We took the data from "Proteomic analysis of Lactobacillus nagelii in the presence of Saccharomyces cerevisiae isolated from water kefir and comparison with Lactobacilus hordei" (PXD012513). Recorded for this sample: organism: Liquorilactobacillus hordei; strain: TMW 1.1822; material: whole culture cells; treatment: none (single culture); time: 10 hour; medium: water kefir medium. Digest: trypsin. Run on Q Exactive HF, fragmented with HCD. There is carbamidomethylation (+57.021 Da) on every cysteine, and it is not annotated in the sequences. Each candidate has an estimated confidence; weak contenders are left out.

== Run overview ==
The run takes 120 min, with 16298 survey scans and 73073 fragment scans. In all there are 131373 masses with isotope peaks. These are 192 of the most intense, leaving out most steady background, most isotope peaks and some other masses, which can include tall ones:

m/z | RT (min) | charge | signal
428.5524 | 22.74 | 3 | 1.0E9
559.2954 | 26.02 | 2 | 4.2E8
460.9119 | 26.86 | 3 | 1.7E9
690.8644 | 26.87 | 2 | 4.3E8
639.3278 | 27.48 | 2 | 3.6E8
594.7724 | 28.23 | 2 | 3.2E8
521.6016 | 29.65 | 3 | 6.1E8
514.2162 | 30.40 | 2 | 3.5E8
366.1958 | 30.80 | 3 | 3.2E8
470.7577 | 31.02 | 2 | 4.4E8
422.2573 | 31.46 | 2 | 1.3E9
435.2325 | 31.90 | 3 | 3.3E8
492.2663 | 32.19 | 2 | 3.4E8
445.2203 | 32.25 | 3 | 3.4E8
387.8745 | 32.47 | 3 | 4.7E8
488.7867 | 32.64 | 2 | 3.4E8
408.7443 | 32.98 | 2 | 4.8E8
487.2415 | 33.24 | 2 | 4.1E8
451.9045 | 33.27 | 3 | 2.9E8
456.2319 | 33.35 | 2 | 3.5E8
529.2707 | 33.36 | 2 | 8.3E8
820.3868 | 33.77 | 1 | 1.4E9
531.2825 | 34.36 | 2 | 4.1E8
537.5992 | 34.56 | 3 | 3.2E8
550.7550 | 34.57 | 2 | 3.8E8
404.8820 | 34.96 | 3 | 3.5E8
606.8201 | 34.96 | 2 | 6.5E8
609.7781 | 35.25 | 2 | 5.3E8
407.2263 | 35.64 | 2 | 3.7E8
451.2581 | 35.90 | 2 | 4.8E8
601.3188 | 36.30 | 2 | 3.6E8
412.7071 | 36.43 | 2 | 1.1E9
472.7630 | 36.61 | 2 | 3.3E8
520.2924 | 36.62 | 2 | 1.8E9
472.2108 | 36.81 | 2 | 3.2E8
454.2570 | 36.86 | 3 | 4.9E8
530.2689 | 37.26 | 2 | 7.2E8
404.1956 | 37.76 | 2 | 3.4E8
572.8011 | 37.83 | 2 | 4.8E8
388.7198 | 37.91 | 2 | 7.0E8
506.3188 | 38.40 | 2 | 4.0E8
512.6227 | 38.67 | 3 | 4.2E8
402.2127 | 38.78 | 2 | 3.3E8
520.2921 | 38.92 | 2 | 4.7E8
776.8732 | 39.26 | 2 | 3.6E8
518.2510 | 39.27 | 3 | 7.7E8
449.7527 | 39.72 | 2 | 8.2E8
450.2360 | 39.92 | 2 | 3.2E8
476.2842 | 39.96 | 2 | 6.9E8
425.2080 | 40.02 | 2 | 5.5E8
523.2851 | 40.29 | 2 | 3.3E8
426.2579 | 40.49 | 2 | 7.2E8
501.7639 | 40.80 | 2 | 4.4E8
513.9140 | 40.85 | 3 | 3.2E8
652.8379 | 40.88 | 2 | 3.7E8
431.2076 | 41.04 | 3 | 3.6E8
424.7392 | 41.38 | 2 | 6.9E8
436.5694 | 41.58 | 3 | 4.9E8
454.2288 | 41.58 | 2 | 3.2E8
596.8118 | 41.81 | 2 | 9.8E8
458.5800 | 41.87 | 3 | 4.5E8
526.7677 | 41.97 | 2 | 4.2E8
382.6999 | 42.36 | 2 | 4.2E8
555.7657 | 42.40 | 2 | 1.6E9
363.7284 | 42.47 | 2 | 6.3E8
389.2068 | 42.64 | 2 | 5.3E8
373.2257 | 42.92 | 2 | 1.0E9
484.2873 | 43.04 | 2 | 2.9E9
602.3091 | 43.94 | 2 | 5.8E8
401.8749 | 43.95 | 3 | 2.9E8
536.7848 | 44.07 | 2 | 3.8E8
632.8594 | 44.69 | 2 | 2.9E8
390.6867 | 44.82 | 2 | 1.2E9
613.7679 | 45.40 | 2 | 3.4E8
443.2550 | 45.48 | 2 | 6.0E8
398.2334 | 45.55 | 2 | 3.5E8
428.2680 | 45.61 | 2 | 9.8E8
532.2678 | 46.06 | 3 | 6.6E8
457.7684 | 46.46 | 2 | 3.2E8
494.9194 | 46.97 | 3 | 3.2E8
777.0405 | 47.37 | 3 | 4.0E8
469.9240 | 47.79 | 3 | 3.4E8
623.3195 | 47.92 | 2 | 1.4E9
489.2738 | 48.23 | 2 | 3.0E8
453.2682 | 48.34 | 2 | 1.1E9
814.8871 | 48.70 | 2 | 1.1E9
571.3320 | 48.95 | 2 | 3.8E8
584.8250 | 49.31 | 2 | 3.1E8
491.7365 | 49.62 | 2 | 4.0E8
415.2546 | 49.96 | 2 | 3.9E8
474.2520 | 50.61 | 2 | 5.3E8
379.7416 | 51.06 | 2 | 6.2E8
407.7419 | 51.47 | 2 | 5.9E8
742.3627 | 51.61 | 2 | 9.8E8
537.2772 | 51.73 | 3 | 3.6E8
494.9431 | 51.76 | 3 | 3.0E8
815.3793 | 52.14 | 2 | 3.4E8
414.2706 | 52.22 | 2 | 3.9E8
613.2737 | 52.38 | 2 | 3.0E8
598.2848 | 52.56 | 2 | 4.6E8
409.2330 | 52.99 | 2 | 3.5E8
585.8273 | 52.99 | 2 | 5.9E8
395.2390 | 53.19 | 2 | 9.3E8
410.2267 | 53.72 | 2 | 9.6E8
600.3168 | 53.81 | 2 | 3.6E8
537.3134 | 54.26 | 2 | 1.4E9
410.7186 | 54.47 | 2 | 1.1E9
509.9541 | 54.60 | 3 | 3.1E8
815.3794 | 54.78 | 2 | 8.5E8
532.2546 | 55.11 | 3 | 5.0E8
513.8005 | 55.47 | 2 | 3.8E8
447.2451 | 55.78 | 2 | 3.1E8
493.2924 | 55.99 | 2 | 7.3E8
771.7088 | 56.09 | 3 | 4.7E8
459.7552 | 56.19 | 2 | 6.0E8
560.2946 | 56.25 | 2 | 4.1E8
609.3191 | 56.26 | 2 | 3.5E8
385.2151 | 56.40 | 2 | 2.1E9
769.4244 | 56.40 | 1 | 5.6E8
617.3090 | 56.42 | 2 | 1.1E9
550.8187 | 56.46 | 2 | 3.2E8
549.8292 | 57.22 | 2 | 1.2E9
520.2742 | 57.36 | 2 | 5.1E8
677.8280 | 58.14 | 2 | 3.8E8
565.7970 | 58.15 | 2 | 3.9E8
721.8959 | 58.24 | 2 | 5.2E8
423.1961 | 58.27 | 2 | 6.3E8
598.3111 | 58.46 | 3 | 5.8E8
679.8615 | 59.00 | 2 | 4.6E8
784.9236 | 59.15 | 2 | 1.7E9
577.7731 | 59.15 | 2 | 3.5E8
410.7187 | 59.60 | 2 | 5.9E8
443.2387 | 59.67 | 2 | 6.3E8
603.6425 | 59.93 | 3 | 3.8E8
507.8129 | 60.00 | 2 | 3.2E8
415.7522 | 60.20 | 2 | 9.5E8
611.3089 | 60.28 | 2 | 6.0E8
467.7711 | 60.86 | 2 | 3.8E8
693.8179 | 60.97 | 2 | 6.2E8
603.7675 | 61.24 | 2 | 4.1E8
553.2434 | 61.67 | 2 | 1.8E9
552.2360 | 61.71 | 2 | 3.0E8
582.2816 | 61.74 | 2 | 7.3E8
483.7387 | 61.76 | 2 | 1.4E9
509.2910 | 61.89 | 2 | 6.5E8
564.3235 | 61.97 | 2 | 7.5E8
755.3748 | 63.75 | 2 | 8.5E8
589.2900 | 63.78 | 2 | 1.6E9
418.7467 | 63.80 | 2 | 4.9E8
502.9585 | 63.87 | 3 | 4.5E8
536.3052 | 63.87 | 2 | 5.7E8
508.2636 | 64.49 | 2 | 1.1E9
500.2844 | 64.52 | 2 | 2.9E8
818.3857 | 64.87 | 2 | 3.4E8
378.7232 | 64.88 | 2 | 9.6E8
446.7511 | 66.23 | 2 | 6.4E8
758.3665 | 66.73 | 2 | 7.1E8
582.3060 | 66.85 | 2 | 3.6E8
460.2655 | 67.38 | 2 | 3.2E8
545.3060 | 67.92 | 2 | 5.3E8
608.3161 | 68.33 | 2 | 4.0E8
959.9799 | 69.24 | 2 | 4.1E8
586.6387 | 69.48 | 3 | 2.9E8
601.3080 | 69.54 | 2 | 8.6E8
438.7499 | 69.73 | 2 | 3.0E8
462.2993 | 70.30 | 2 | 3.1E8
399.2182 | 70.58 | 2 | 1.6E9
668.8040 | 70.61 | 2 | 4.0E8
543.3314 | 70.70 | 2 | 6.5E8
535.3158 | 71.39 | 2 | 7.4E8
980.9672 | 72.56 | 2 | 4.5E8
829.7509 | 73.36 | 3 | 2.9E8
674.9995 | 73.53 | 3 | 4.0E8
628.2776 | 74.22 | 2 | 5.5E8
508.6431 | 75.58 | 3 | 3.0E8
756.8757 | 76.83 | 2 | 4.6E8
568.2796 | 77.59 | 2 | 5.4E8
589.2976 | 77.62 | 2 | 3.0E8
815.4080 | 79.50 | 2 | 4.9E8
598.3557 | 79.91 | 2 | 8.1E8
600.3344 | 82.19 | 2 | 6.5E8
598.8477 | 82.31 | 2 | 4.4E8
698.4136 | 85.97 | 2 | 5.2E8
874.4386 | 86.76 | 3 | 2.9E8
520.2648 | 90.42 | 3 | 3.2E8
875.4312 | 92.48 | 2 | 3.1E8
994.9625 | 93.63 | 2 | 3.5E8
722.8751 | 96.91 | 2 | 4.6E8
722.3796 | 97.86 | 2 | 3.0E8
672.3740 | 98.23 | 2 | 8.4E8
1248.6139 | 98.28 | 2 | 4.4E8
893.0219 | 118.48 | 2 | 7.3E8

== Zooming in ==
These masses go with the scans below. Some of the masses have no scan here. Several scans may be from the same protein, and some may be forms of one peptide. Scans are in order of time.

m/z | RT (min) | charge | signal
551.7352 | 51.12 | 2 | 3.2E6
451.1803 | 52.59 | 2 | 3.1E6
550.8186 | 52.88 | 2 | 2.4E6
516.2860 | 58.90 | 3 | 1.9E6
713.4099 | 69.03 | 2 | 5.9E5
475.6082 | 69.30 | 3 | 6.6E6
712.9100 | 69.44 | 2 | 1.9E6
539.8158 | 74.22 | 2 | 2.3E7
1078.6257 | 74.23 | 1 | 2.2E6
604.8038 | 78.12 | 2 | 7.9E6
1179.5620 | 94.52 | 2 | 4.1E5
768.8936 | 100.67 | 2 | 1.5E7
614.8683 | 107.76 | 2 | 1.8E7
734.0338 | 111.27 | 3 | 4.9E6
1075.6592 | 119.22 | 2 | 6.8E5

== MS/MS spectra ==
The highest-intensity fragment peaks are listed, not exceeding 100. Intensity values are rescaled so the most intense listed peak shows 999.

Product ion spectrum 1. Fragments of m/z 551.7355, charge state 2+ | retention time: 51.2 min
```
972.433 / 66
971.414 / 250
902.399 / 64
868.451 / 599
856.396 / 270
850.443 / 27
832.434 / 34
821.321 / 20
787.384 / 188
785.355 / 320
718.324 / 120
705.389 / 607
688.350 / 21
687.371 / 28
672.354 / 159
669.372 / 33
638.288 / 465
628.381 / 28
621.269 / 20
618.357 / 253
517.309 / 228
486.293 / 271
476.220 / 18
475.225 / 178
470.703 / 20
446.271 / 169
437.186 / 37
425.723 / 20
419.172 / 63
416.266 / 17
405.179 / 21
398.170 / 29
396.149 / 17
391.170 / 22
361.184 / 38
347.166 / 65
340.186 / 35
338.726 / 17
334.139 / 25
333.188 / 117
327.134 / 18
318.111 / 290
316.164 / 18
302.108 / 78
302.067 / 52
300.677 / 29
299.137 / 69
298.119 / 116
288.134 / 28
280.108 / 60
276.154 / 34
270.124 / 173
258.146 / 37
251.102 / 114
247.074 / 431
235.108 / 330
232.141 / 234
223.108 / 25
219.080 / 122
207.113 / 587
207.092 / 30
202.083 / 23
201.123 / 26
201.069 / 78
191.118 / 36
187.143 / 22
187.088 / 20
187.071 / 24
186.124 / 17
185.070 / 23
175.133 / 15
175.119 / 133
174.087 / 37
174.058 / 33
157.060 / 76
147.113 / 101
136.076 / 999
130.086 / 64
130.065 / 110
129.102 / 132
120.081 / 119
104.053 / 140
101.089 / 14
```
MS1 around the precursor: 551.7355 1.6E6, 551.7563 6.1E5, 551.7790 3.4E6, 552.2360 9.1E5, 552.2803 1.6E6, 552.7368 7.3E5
What it could be:
#1 MDAFYQDGR (prob. 0.99)
From: Beta-ketoacyl-[acyl-carrier-protein] synthase III (fabH, A0A3Q8CLD6, Liquorilactobacillus hordei)
Peak identities: 175.119 is y1 | 232.141 is y2 | 347.166 is y3 | 475.225 is y4 | 638.288 is y5 | 785.355 is y6 | 856.396 is y7 | 971.414 is y8 | 247.074 is b2 | 318.111 is b3 | 219.080 is a2 | 334.139 is int(DAF) | 104.053 is imm(M) | 120.081 is imm(F) | 136.076 is imm(Y)
Further peaks fit a co-eluting peptide: AYYSTAITGR (2+), giving 235.108 is b2 | 333.188 is y3 | 398.170 is b3 | 446.271 is y4 | 517.309 is y5 | 618.357 is y6 | 705.389 is y7 | 868.451 is y8

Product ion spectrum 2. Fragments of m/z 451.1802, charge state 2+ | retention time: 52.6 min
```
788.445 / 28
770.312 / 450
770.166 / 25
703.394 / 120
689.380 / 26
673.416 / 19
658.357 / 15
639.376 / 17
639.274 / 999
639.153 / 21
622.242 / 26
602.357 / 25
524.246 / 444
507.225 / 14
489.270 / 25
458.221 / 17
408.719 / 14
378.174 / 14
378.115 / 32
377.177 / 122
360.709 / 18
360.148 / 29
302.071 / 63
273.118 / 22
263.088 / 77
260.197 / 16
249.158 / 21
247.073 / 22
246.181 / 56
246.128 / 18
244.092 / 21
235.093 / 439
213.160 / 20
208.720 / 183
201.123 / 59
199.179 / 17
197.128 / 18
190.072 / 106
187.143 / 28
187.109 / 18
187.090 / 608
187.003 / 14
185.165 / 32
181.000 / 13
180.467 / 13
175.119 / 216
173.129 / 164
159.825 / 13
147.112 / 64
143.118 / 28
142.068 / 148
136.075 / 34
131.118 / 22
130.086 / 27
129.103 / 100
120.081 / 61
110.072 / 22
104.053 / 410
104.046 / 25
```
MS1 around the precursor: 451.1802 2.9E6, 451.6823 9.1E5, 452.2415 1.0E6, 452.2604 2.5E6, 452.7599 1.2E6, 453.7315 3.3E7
What it could be:
#1 MMDFSDR (prob. 0.99)
From: Beta-ketoacyl-[acyl-carrier-protein] synthase III (fabH, A0A3Q8CLD6, Liquorilactobacillus hordei)
Peak identities: 175.119 is y1 | 377.177 is y3 | 524.246 is y4 | 639.274 is y5 | 770.312 is y6 | 263.088 is b2 | 378.115 is b3 | 273.118 is y2-NH3 | 360.148 is y3-NH3 | 507.225 is y4-NH3 | 622.242 is y5-NH3 | 235.093 is a2 | 247.073 is int(MD) | 104.053 is imm(M) | 120.081 is imm(F)

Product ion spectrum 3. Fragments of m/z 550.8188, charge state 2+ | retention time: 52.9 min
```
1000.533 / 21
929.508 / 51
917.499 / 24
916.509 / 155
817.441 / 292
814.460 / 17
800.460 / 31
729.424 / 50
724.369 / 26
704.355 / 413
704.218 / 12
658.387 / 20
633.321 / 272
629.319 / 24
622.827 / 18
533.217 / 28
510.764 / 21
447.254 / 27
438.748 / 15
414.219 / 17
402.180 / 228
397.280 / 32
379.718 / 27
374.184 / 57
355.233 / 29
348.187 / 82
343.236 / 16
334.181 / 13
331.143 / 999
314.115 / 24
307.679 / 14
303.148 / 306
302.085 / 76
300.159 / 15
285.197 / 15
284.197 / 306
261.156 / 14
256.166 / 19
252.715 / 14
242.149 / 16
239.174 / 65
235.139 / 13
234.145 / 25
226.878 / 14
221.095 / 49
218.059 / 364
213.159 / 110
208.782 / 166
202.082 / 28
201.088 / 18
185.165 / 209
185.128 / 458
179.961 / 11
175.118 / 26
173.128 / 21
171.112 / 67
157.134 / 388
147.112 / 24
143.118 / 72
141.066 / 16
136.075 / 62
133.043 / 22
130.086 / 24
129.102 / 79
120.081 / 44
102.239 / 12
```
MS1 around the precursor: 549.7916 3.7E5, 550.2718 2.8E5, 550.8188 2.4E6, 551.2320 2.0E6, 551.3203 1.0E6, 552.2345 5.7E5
What it could be:
#1 AIVIAGEVNSK (prob. 0.99)
From: Beta-ketoacyl-[acyl-carrier-protein] synthase III (fabH, A0A3Q8CLD6, Liquorilactobacillus hordei)
Peak identities: 147.112 is y1 | 234.145 is y2 | 348.187 is y3 | 447.254 is y4 | 633.321 is y6 | 704.355 is y7 | 817.441 is y8 | 916.509 is y9 | 185.128 is b2 | 284.197 is b3 | 397.280 is b4 | 129.102 is y1-H2O | 130.086 is y1-NH3 | 157.134 is a2 | 185.165 is int(IV-CO) | 202.082 is int(NS) | 213.159 is int(IV) | 242.149 is int(IAG)

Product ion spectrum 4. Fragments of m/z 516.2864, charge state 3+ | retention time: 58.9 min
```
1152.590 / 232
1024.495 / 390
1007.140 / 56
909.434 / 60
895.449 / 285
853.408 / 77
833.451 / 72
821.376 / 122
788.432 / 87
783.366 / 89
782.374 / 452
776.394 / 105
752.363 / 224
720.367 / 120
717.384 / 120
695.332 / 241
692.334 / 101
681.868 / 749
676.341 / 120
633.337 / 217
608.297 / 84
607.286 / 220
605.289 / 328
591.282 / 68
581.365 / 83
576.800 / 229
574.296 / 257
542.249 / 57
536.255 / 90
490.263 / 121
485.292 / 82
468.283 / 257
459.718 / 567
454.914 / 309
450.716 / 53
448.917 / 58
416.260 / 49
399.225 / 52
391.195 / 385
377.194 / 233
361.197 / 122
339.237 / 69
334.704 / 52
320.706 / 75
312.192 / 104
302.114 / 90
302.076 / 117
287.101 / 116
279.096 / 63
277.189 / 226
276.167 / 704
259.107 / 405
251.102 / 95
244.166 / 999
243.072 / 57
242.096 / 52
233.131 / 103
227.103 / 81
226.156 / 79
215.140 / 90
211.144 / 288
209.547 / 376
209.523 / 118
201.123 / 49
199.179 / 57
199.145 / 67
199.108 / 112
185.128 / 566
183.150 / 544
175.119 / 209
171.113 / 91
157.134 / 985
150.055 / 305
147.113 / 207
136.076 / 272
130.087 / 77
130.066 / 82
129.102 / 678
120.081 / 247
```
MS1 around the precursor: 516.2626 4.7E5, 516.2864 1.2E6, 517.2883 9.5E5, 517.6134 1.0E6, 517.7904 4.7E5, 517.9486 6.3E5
What it could be:
#1 IAPLKEISSNSYPK (prob. 0.99)
From: Beta-ketoacyl-[acyl-carrier-protein] synthase III (fabH, A0A3Q8CLD6, Liquorilactobacillus hordei)
Peak identities: 147.113 is y1 | 244.166 is y2 | 608.297 is y5 | 695.332 is y6 | 782.374 is y7 | 895.449 is y8 | 1024.495 is y9 | 1152.590 is y10 | 576.800 is y10++ | 633.337 is y11++ | 681.868 is y12++ | 454.914 is y12+++ | 717.384 is y13++ | 185.128 is b2 | 129.102 is y1-H2O | 130.087 is y1-NH3 | 226.156 is y2-H2O | 591.282 is y5-NH3 | 157.134 is a2 | 339.237 is int(PLK) | 468.283 is int(PLKE) | 581.365 is int(PLKEI) | 136.076 is imm(Y)

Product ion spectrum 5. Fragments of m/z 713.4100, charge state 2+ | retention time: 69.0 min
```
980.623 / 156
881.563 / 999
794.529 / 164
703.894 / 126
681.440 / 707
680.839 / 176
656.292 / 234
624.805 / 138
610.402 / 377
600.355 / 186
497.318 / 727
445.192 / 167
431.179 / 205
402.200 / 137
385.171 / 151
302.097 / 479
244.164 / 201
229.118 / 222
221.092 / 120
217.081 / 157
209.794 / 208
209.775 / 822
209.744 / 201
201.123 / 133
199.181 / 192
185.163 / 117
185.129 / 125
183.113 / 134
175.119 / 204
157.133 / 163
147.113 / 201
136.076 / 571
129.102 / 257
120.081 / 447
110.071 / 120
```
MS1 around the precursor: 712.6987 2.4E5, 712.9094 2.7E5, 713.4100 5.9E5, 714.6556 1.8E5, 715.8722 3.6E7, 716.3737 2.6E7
What it could be:
#1 IDSEVSLALPRPK at M+1 (prob. 0.99)
From: GNAT family N-acetyltransferase (BSQ49_10030, A0A3S6QWC9, Liquorilactobacillus hordei)
Peak identities: 147.113 is y1 | 244.164 is y2 | 497.318 is y4 | 610.402 is y5 | 681.440 is y6 | 794.529 is y7 | 881.563 is y8 | 980.623 is y9 | 229.118 is b2 | 445.192 is b4 | 129.102 is y1-H2O | 201.123 is a2 | 157.133 is int(LA-CO) | 185.129 is int(LA) | 217.081 is int(SE) | 431.179 is int(DSEV)

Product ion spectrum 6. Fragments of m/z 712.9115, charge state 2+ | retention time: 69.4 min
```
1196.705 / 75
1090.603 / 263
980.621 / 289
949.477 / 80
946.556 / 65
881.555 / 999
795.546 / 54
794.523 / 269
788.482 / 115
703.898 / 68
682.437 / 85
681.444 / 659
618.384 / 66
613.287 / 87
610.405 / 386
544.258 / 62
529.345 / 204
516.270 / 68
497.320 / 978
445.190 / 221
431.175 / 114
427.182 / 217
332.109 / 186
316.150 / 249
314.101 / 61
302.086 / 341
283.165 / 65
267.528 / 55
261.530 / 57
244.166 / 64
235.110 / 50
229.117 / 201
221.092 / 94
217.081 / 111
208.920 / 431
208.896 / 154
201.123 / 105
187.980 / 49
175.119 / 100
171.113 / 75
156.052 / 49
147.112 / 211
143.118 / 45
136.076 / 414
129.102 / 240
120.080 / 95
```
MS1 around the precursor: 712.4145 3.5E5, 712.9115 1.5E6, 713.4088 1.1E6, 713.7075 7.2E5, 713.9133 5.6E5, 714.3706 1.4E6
What it could be:
#1 IDSEVSLALPRPK (prob. 0.99)
From: GNAT family N-acetyltransferase (BSQ49_10030, A0A3S6QWC9, Liquorilactobacillus hordei)
Peak identities: 147.112 is y1 | 244.166 is y2 | 497.320 is y4 | 610.405 is y5 | 681.444 is y6 | 794.523 is y7 | 881.555 is y8 | 980.621 is y9 | 1196.705 is y11 | 229.117 is b2 | 316.150 is b3 | 445.190 is b4 | 544.258 is b5 | 129.102 is y1-H2O | 427.182 is b4-H2O | 613.287 is b6-H2O | 201.123 is a2 | 703.898 is p-H2O++ | 217.081 is int(SE) | 332.109 is int(DSE) | 431.175 is int(DSEV)
Further peaks fit a co-eluting peptide: YGLGSSAAVTVATVK (2+), giving 221.092 is b2 | 618.384 is y6 | 788.482 is y8 | 946.556 is y10 | 1090.603 is y12

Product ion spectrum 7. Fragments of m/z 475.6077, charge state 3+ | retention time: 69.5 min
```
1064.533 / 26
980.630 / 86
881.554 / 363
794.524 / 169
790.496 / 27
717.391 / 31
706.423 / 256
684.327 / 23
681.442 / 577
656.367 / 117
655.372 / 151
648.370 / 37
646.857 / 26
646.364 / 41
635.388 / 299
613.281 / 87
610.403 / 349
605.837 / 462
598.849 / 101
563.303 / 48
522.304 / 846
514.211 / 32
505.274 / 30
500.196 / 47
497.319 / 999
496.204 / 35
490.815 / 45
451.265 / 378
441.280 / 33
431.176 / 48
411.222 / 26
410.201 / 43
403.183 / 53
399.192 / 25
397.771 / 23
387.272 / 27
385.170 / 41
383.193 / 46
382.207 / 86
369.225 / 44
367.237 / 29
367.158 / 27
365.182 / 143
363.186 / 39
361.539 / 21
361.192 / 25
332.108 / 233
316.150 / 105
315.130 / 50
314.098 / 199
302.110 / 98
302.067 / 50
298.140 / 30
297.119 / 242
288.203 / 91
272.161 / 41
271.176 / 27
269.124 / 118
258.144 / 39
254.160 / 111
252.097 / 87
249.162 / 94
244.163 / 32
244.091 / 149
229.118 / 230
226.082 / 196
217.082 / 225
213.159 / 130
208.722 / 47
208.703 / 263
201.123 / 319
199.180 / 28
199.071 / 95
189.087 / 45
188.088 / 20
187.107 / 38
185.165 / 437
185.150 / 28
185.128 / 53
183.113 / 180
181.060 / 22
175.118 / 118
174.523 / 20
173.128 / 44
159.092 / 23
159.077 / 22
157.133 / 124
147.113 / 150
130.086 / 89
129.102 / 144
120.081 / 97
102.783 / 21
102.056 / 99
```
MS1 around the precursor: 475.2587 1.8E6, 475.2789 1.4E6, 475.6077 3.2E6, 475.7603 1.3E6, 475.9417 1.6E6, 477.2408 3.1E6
Same neutral mass as scan 6, at another charge and at about the same time. Recurring here: scan 6's y1, y2, y4, y5, y6, y7, y8 and y9.
What it could be:
#1 IDSEVSLALPRPK (prob. 0.99)
From: GNAT family N-acetyltransferase (BSQ49_10030, A0A3S6QWC9, Liquorilactobacillus hordei)
Peak identities: 147.113 is y1 | 244.163 is y2 | 497.319 is y4 | 249.162 is y4++ | 610.403 is y5 | 681.442 is y6 | 794.524 is y7 | 397.771 is y7++ | 881.554 is y8 | 441.280 is y8++ | 980.630 is y9 | 490.815 is y9++ | 598.849 is y11++ | 656.367 is y12++ | 229.118 is b2 | 316.150 is b3 | 129.102 is y1-H2O | 130.086 is y1-NH3 | 298.140 is b3-H2O | 613.281 is b6-H2O | 201.123 is a2 | 272.161 is int(SLA) | 314.098 is int(DSE-H2O) | 332.108 is int(DSE) | 403.183 is int(SEVS) | 431.176 is int(DSEV) | 102.056 is imm(E)

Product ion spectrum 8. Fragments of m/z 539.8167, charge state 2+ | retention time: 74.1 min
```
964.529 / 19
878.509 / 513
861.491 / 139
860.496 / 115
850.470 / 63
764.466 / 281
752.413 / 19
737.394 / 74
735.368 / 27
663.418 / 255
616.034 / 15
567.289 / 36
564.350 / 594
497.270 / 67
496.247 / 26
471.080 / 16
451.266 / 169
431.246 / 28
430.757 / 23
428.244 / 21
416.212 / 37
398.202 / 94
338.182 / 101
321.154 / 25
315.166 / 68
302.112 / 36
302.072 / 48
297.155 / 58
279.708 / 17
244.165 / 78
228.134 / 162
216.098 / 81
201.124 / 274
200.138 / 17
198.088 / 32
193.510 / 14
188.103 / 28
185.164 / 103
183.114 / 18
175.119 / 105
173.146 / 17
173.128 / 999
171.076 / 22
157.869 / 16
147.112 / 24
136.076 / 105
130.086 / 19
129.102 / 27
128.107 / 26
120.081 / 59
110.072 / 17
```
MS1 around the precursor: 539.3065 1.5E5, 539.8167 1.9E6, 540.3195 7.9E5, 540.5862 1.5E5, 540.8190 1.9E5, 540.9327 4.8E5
What it could be:
#1 SLNTVILYR (prob. 0.99)
From: GNAT family N-acetyltransferase (BSQ49_10030, A0A3S6QWC9, Liquorilactobacillus hordei)
Peak identities: 175.119 is y1 | 338.182 is y2 | 451.266 is y3 | 564.350 is y4 | 663.418 is y5 | 764.466 is y6 | 878.509 is y7 | 201.124 is b2 | 315.166 is b3 | 416.212 is b4 | 321.154 is y2-NH3 | 860.496 is y7-H2O | 861.491 is y7-NH3 | 430.757 is y7-H2O++ | 431.246 is y7-NH3++ | 183.114 is b2-H2O | 297.155 is b3-H2O | 398.202 is b4-H2O | 497.270 is b5-H2O | 173.128 is a2 | 188.103 is int(NT-CO) | 198.088 is int(NT-H2O) | 200.138 is int(LN-CO) | 216.098 is int(NT) | 228.134 is int(LN) | 136.076 is imm(Y)

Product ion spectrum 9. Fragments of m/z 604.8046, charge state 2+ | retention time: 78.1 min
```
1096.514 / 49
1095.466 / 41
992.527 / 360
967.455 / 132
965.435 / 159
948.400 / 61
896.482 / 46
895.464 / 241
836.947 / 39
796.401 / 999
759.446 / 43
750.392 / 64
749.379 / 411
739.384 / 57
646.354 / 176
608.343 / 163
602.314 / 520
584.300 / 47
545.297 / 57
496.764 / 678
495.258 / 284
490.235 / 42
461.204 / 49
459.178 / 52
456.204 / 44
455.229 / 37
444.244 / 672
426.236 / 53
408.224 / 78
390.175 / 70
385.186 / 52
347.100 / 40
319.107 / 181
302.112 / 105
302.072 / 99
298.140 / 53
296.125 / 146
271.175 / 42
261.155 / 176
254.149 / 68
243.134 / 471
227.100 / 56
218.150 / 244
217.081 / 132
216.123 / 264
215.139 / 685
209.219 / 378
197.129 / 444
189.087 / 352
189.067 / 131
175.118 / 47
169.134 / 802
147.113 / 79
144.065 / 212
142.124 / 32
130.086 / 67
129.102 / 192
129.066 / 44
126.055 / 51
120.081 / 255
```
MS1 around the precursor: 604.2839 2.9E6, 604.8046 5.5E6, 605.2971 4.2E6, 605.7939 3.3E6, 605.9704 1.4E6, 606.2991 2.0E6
What it could be:
#1 DTPVGMISFNK (prob. 0.99)
From: GNAT family N-acetyltransferase (BSQ49_10030, A0A3S6QWC9, Liquorilactobacillus hordei)
Peak identities: 147.113 is y1 | 261.155 is y2 | 408.224 is y3 | 495.258 is y4 | 608.343 is y5 | 739.384 is y6 | 796.401 is y7 | 895.464 is y8 | 992.527 is y9 | 496.764 is y9++ | 217.081 is b2 | 129.102 is y1-H2O | 130.086 is y1-NH3 | 296.125 is b3-H2O | 189.087 is a2 | 254.149 is int(PVG) | 120.081 is imm(F)

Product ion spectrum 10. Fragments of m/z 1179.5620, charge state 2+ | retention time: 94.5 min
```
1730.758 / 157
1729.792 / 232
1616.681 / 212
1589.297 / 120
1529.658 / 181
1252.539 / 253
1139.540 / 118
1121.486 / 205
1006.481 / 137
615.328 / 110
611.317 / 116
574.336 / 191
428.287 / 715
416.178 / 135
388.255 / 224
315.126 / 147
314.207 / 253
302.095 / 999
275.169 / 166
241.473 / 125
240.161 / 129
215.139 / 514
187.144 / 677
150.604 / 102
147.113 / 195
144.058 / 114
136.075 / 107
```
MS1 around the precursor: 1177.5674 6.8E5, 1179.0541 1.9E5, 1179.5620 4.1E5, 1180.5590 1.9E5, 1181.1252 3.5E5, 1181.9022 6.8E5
What it could be:
#1 IVTNAELSNYMDTSDEWIQK at M+1 (prob. 0.85)
From: Beta-ketoacyl-[acyl-carrier-protein] synthase III (fabH, A0A3Q8CLD6, Liquorilactobacillus hordei)
Peak identities: 147.113 is y1 | 275.169 is y2 | 388.255 is y3 | 574.336 is y4 | 1006.481 is y8 | 1252.539 is y10 | 1529.658 is y12 | 1616.681 is y13 | 1729.792 is y14 | 314.207 is b3 | 416.178 is int(TNAE) | 136.075 is imm(Y)

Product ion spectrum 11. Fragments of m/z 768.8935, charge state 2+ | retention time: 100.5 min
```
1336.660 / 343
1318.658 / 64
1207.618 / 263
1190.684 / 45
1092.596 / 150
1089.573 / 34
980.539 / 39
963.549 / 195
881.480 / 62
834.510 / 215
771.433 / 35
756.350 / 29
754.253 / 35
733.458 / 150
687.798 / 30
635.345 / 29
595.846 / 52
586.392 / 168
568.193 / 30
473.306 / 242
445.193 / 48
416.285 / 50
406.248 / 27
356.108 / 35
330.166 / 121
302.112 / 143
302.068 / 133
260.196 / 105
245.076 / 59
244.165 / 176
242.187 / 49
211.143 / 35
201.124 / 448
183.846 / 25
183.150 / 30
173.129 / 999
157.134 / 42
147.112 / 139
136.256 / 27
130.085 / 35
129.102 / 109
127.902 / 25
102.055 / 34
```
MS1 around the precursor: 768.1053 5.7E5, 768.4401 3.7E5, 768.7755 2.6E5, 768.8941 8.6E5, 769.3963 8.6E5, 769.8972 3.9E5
What it could be:
#1 SIEDEETFLGGVLK (prob. 0.99)
From: GNAT family N-acetyltransferase (BSQ49_10030, A0A3S6QWC9, Liquorilactobacillus hordei)
Peak identities: 147.112 is y1 | 260.196 is y2 | 416.285 is y4 | 473.306 is y5 | 586.392 is y6 | 733.458 is y7 | 834.510 is y8 | 963.549 is y9 | 1092.596 is y10 | 1207.618 is y11 | 1336.660 is y12 | 201.124 is b2 | 330.166 is b3 | 445.193 is b4 | 129.102 is y1-H2O | 130.085 is y1-NH3 | 242.187 is y2-H2O | 1318.658 is y12-H2O | 173.129 is a2 | 245.076 is int(ED) | 102.055 is imm(E)

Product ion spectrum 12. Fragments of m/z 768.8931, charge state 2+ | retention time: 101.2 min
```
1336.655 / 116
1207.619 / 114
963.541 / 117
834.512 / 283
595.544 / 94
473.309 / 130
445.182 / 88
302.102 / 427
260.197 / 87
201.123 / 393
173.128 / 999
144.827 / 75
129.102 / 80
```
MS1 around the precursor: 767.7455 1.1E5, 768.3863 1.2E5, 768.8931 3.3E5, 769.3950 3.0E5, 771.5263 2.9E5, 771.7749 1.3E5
Same precursor as scan 11. The peaks in common include that scan's b2, y2, y5, y8, y9, y11 and y12.
What it could be:
#1 SIEDEETFLGGVLK (prob. 0.90)
From: GNAT family N-acetyltransferase (BSQ49_10030, A0A3S6QWC9, Liquorilactobacillus hordei)
Peak identities: 260.197 is y2 | 473.309 is y5 | 834.512 is y8 | 963.541 is y9 | 1207.619 is y11 | 1336.655 is y12 | 201.123 is b2 | 129.102 is y1-H2O | 173.128 is a2

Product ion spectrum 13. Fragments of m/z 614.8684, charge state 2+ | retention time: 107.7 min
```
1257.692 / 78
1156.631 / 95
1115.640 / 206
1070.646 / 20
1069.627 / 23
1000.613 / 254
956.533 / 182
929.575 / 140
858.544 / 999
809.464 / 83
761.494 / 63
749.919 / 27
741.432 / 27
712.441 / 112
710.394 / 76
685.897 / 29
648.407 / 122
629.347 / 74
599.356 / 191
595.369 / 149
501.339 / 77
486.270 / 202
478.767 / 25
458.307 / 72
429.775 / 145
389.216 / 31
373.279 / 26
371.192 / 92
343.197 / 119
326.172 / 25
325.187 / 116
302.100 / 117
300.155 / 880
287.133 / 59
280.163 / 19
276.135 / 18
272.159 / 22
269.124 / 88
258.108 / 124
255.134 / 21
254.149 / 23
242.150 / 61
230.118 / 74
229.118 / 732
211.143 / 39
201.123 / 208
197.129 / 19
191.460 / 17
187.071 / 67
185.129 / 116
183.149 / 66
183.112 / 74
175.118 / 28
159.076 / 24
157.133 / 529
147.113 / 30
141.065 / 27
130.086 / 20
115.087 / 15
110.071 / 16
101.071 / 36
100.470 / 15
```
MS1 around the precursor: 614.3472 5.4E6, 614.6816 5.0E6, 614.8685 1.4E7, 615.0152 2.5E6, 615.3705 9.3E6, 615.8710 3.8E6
What it could be:
#1 IDAAPLFQIIK (prob. 0.99)
From: GNAT family N-acetyltransferase (BSQ49_10030, A0A3S6QWC9, Liquorilactobacillus hordei)
Peak identities: 147.113 is y1 | 373.279 is y3 | 501.339 is y4 | 648.407 is y5 | 761.494 is y6 | 858.544 is y7 | 429.775 is y7++ | 929.575 is y8 | 1000.613 is y9 | 1115.640 is y10 | 229.118 is b2 | 300.155 is b3 | 371.192 is b4 | 130.086 is y1-NH3 | 201.123 is a2 | 272.159 is a3 | 343.197 is a4 | 159.076 is int(DA-CO) | 183.149 is int(PL-CO) | 187.071 is int(DA) | 211.143 is int(PL) | 242.150 is int(QI) | 258.108 is int(DAA) | 276.135 is int(FQ) | 389.216 is int(LFQ) | 486.270 is int(PLFQ) | 599.356 is int(PLFQI) | 712.441 is int(PLFQII) | 101.071 is imm(Q)

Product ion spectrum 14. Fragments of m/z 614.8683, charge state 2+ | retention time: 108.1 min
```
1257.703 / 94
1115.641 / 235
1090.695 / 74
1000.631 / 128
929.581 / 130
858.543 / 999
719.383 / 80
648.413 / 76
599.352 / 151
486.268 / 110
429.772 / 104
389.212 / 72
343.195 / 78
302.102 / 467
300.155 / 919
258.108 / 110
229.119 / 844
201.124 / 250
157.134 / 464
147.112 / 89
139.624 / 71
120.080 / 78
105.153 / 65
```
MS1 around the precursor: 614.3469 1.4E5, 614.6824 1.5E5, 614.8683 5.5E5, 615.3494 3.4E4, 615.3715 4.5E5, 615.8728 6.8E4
The same precursor as scan 13 and at about the same time. Recurring here: that scan's b3, y1, y5, y7, y7++, y8, y9 and y10.
What it could be:
#1 IDAAPLFQIIK (prob. 0.99)
From: GNAT family N-acetyltransferase (BSQ49_10030, A0A3S6QWC9, Liquorilactobacillus hordei)
Peak identities: 147.112 is y1 | 648.413 is y5 | 858.543 is y7 | 429.772 is y7++ | 929.581 is y8 | 1000.631 is y9 | 1115.641 is y10 | 229.119 is b2 | 300.155 is b3 | 201.124 is a2 | 258.108 is int(DAA) | 486.268 is int(PLFQ) | 599.352 is int(PLFQI) | 120.080 is imm(F)

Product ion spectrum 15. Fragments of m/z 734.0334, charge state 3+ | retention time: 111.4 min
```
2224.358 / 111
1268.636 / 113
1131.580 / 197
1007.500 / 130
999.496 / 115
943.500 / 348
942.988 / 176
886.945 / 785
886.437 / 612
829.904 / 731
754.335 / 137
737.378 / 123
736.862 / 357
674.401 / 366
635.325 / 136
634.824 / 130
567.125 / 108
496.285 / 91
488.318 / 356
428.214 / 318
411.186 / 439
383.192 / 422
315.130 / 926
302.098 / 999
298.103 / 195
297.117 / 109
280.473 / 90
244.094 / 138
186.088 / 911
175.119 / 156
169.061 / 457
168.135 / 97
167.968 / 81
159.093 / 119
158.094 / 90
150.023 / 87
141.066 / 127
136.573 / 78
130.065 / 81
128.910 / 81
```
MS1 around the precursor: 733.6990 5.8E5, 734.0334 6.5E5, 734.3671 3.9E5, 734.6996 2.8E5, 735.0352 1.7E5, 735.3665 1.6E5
What it could be:
#1 ANELLADGFHDENVWSLLR at M+1 (prob. 0.99)
From: GNAT family N-acetyltransferase (BSQ49_10030, A0A3S6QWC9, Liquorilactobacillus hordei)
Peak identities: 175.119 is y1 | 488.318 is y4 | 674.401 is y5 | 1131.580 is y9 | 1268.636 is y10 | 634.824 is y10++ | 736.862 is y12++ | 829.904 is y14++ | 886.437 is y15++ | 942.988 is y16++ | 1007.500 is y17++ | 186.088 is b2 | 315.130 is b3 | 428.214 is b4 | 169.061 is b2-NH3 | 297.117 is b3-H2O | 298.103 is b3-NH3 | 411.186 is b4-NH3 | 754.335 is b14-H2O++ | 158.094 is a2 | 244.094 is int(NE) | 159.093 is imm(W) | 635.325 is y10++ iso1 | 886.945 is y15++ iso1

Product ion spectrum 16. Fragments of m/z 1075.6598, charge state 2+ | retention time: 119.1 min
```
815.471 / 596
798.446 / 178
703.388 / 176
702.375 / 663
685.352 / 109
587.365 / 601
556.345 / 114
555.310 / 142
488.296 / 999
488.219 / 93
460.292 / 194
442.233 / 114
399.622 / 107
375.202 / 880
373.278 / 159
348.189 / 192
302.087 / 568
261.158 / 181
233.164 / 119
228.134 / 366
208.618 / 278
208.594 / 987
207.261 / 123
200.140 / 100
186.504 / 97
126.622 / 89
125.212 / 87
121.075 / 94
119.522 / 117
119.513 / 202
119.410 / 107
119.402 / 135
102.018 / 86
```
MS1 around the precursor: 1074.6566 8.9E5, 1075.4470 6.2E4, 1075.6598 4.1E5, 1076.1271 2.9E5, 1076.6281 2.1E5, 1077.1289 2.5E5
What it could be: not identified

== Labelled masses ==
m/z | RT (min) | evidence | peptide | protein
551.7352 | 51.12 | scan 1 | MDAFYQDGR | fabH
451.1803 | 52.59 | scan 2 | MMDFSDR | fabH
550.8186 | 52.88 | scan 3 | AIVIAGEVNSK | fabH
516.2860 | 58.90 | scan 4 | IAPLKEISSNSYPK | fabH
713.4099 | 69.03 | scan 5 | IDSEVSLALPRPK at M+1 | GNAT family N-acetyltransferase (A0A3S6QWC9)
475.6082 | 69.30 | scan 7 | IDSEVSLALPRPK | GNAT family N-acetyltransferase (A0A3S6QWC9)
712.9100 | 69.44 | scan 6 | IDSEVSLALPRPK | GNAT family N-acetyltransferase (A0A3S6QWC9)
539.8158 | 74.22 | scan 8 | SLNTVILYR | GNAT family N-acetyltransferase (A0A3S6QWC9)
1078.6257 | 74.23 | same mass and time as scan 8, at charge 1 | SLNTVILYR | GNAT family N-acetyltransferase (A0A3S6QWC9)
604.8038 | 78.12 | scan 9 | DTPVGMISFNK | GNAT family N-acetyltransferase (A0A3S6QWC9)
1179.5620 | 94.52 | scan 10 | IVTNAELSNYMDTSDEWIQK at M+1 | fabH
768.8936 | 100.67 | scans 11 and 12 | SIEDEETFLGGVLK | GNAT family N-acetyltransferase (A0A3S6QWC9)
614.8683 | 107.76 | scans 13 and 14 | IDAAPLFQIIK | GNAT family N-acetyltransferase (A0A3S6QWC9)
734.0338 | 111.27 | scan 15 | ANELLADGFHDENVWSLLR at M+1 | GNAT family N-acetyltransferase (A0A3S6QWC9)
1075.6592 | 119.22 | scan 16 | unlabelled | -

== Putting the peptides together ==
- Scans 1, 2, 3, 4 and 10: 5 peptides of Beta-ketoacyl-[acyl-carrier-protein] synthase III (fabH, A0A3Q8CLD6, Liquorilactobacillus hordei). These scans cover residues 18-37, 135-152 and 197-219 of its 327 residues.
- Scans 5, 6, 7, 8, 9, 11, 12, 13, 14 and 15: 6 peptides of GNAT family N-acetyltransferase (BSQ49_10030, A0A3S6QWC9, Liquorilactobacillus hordei). These scans cover residues 6-29, 47-60, 67-86 and 158-176 of its 182 residues.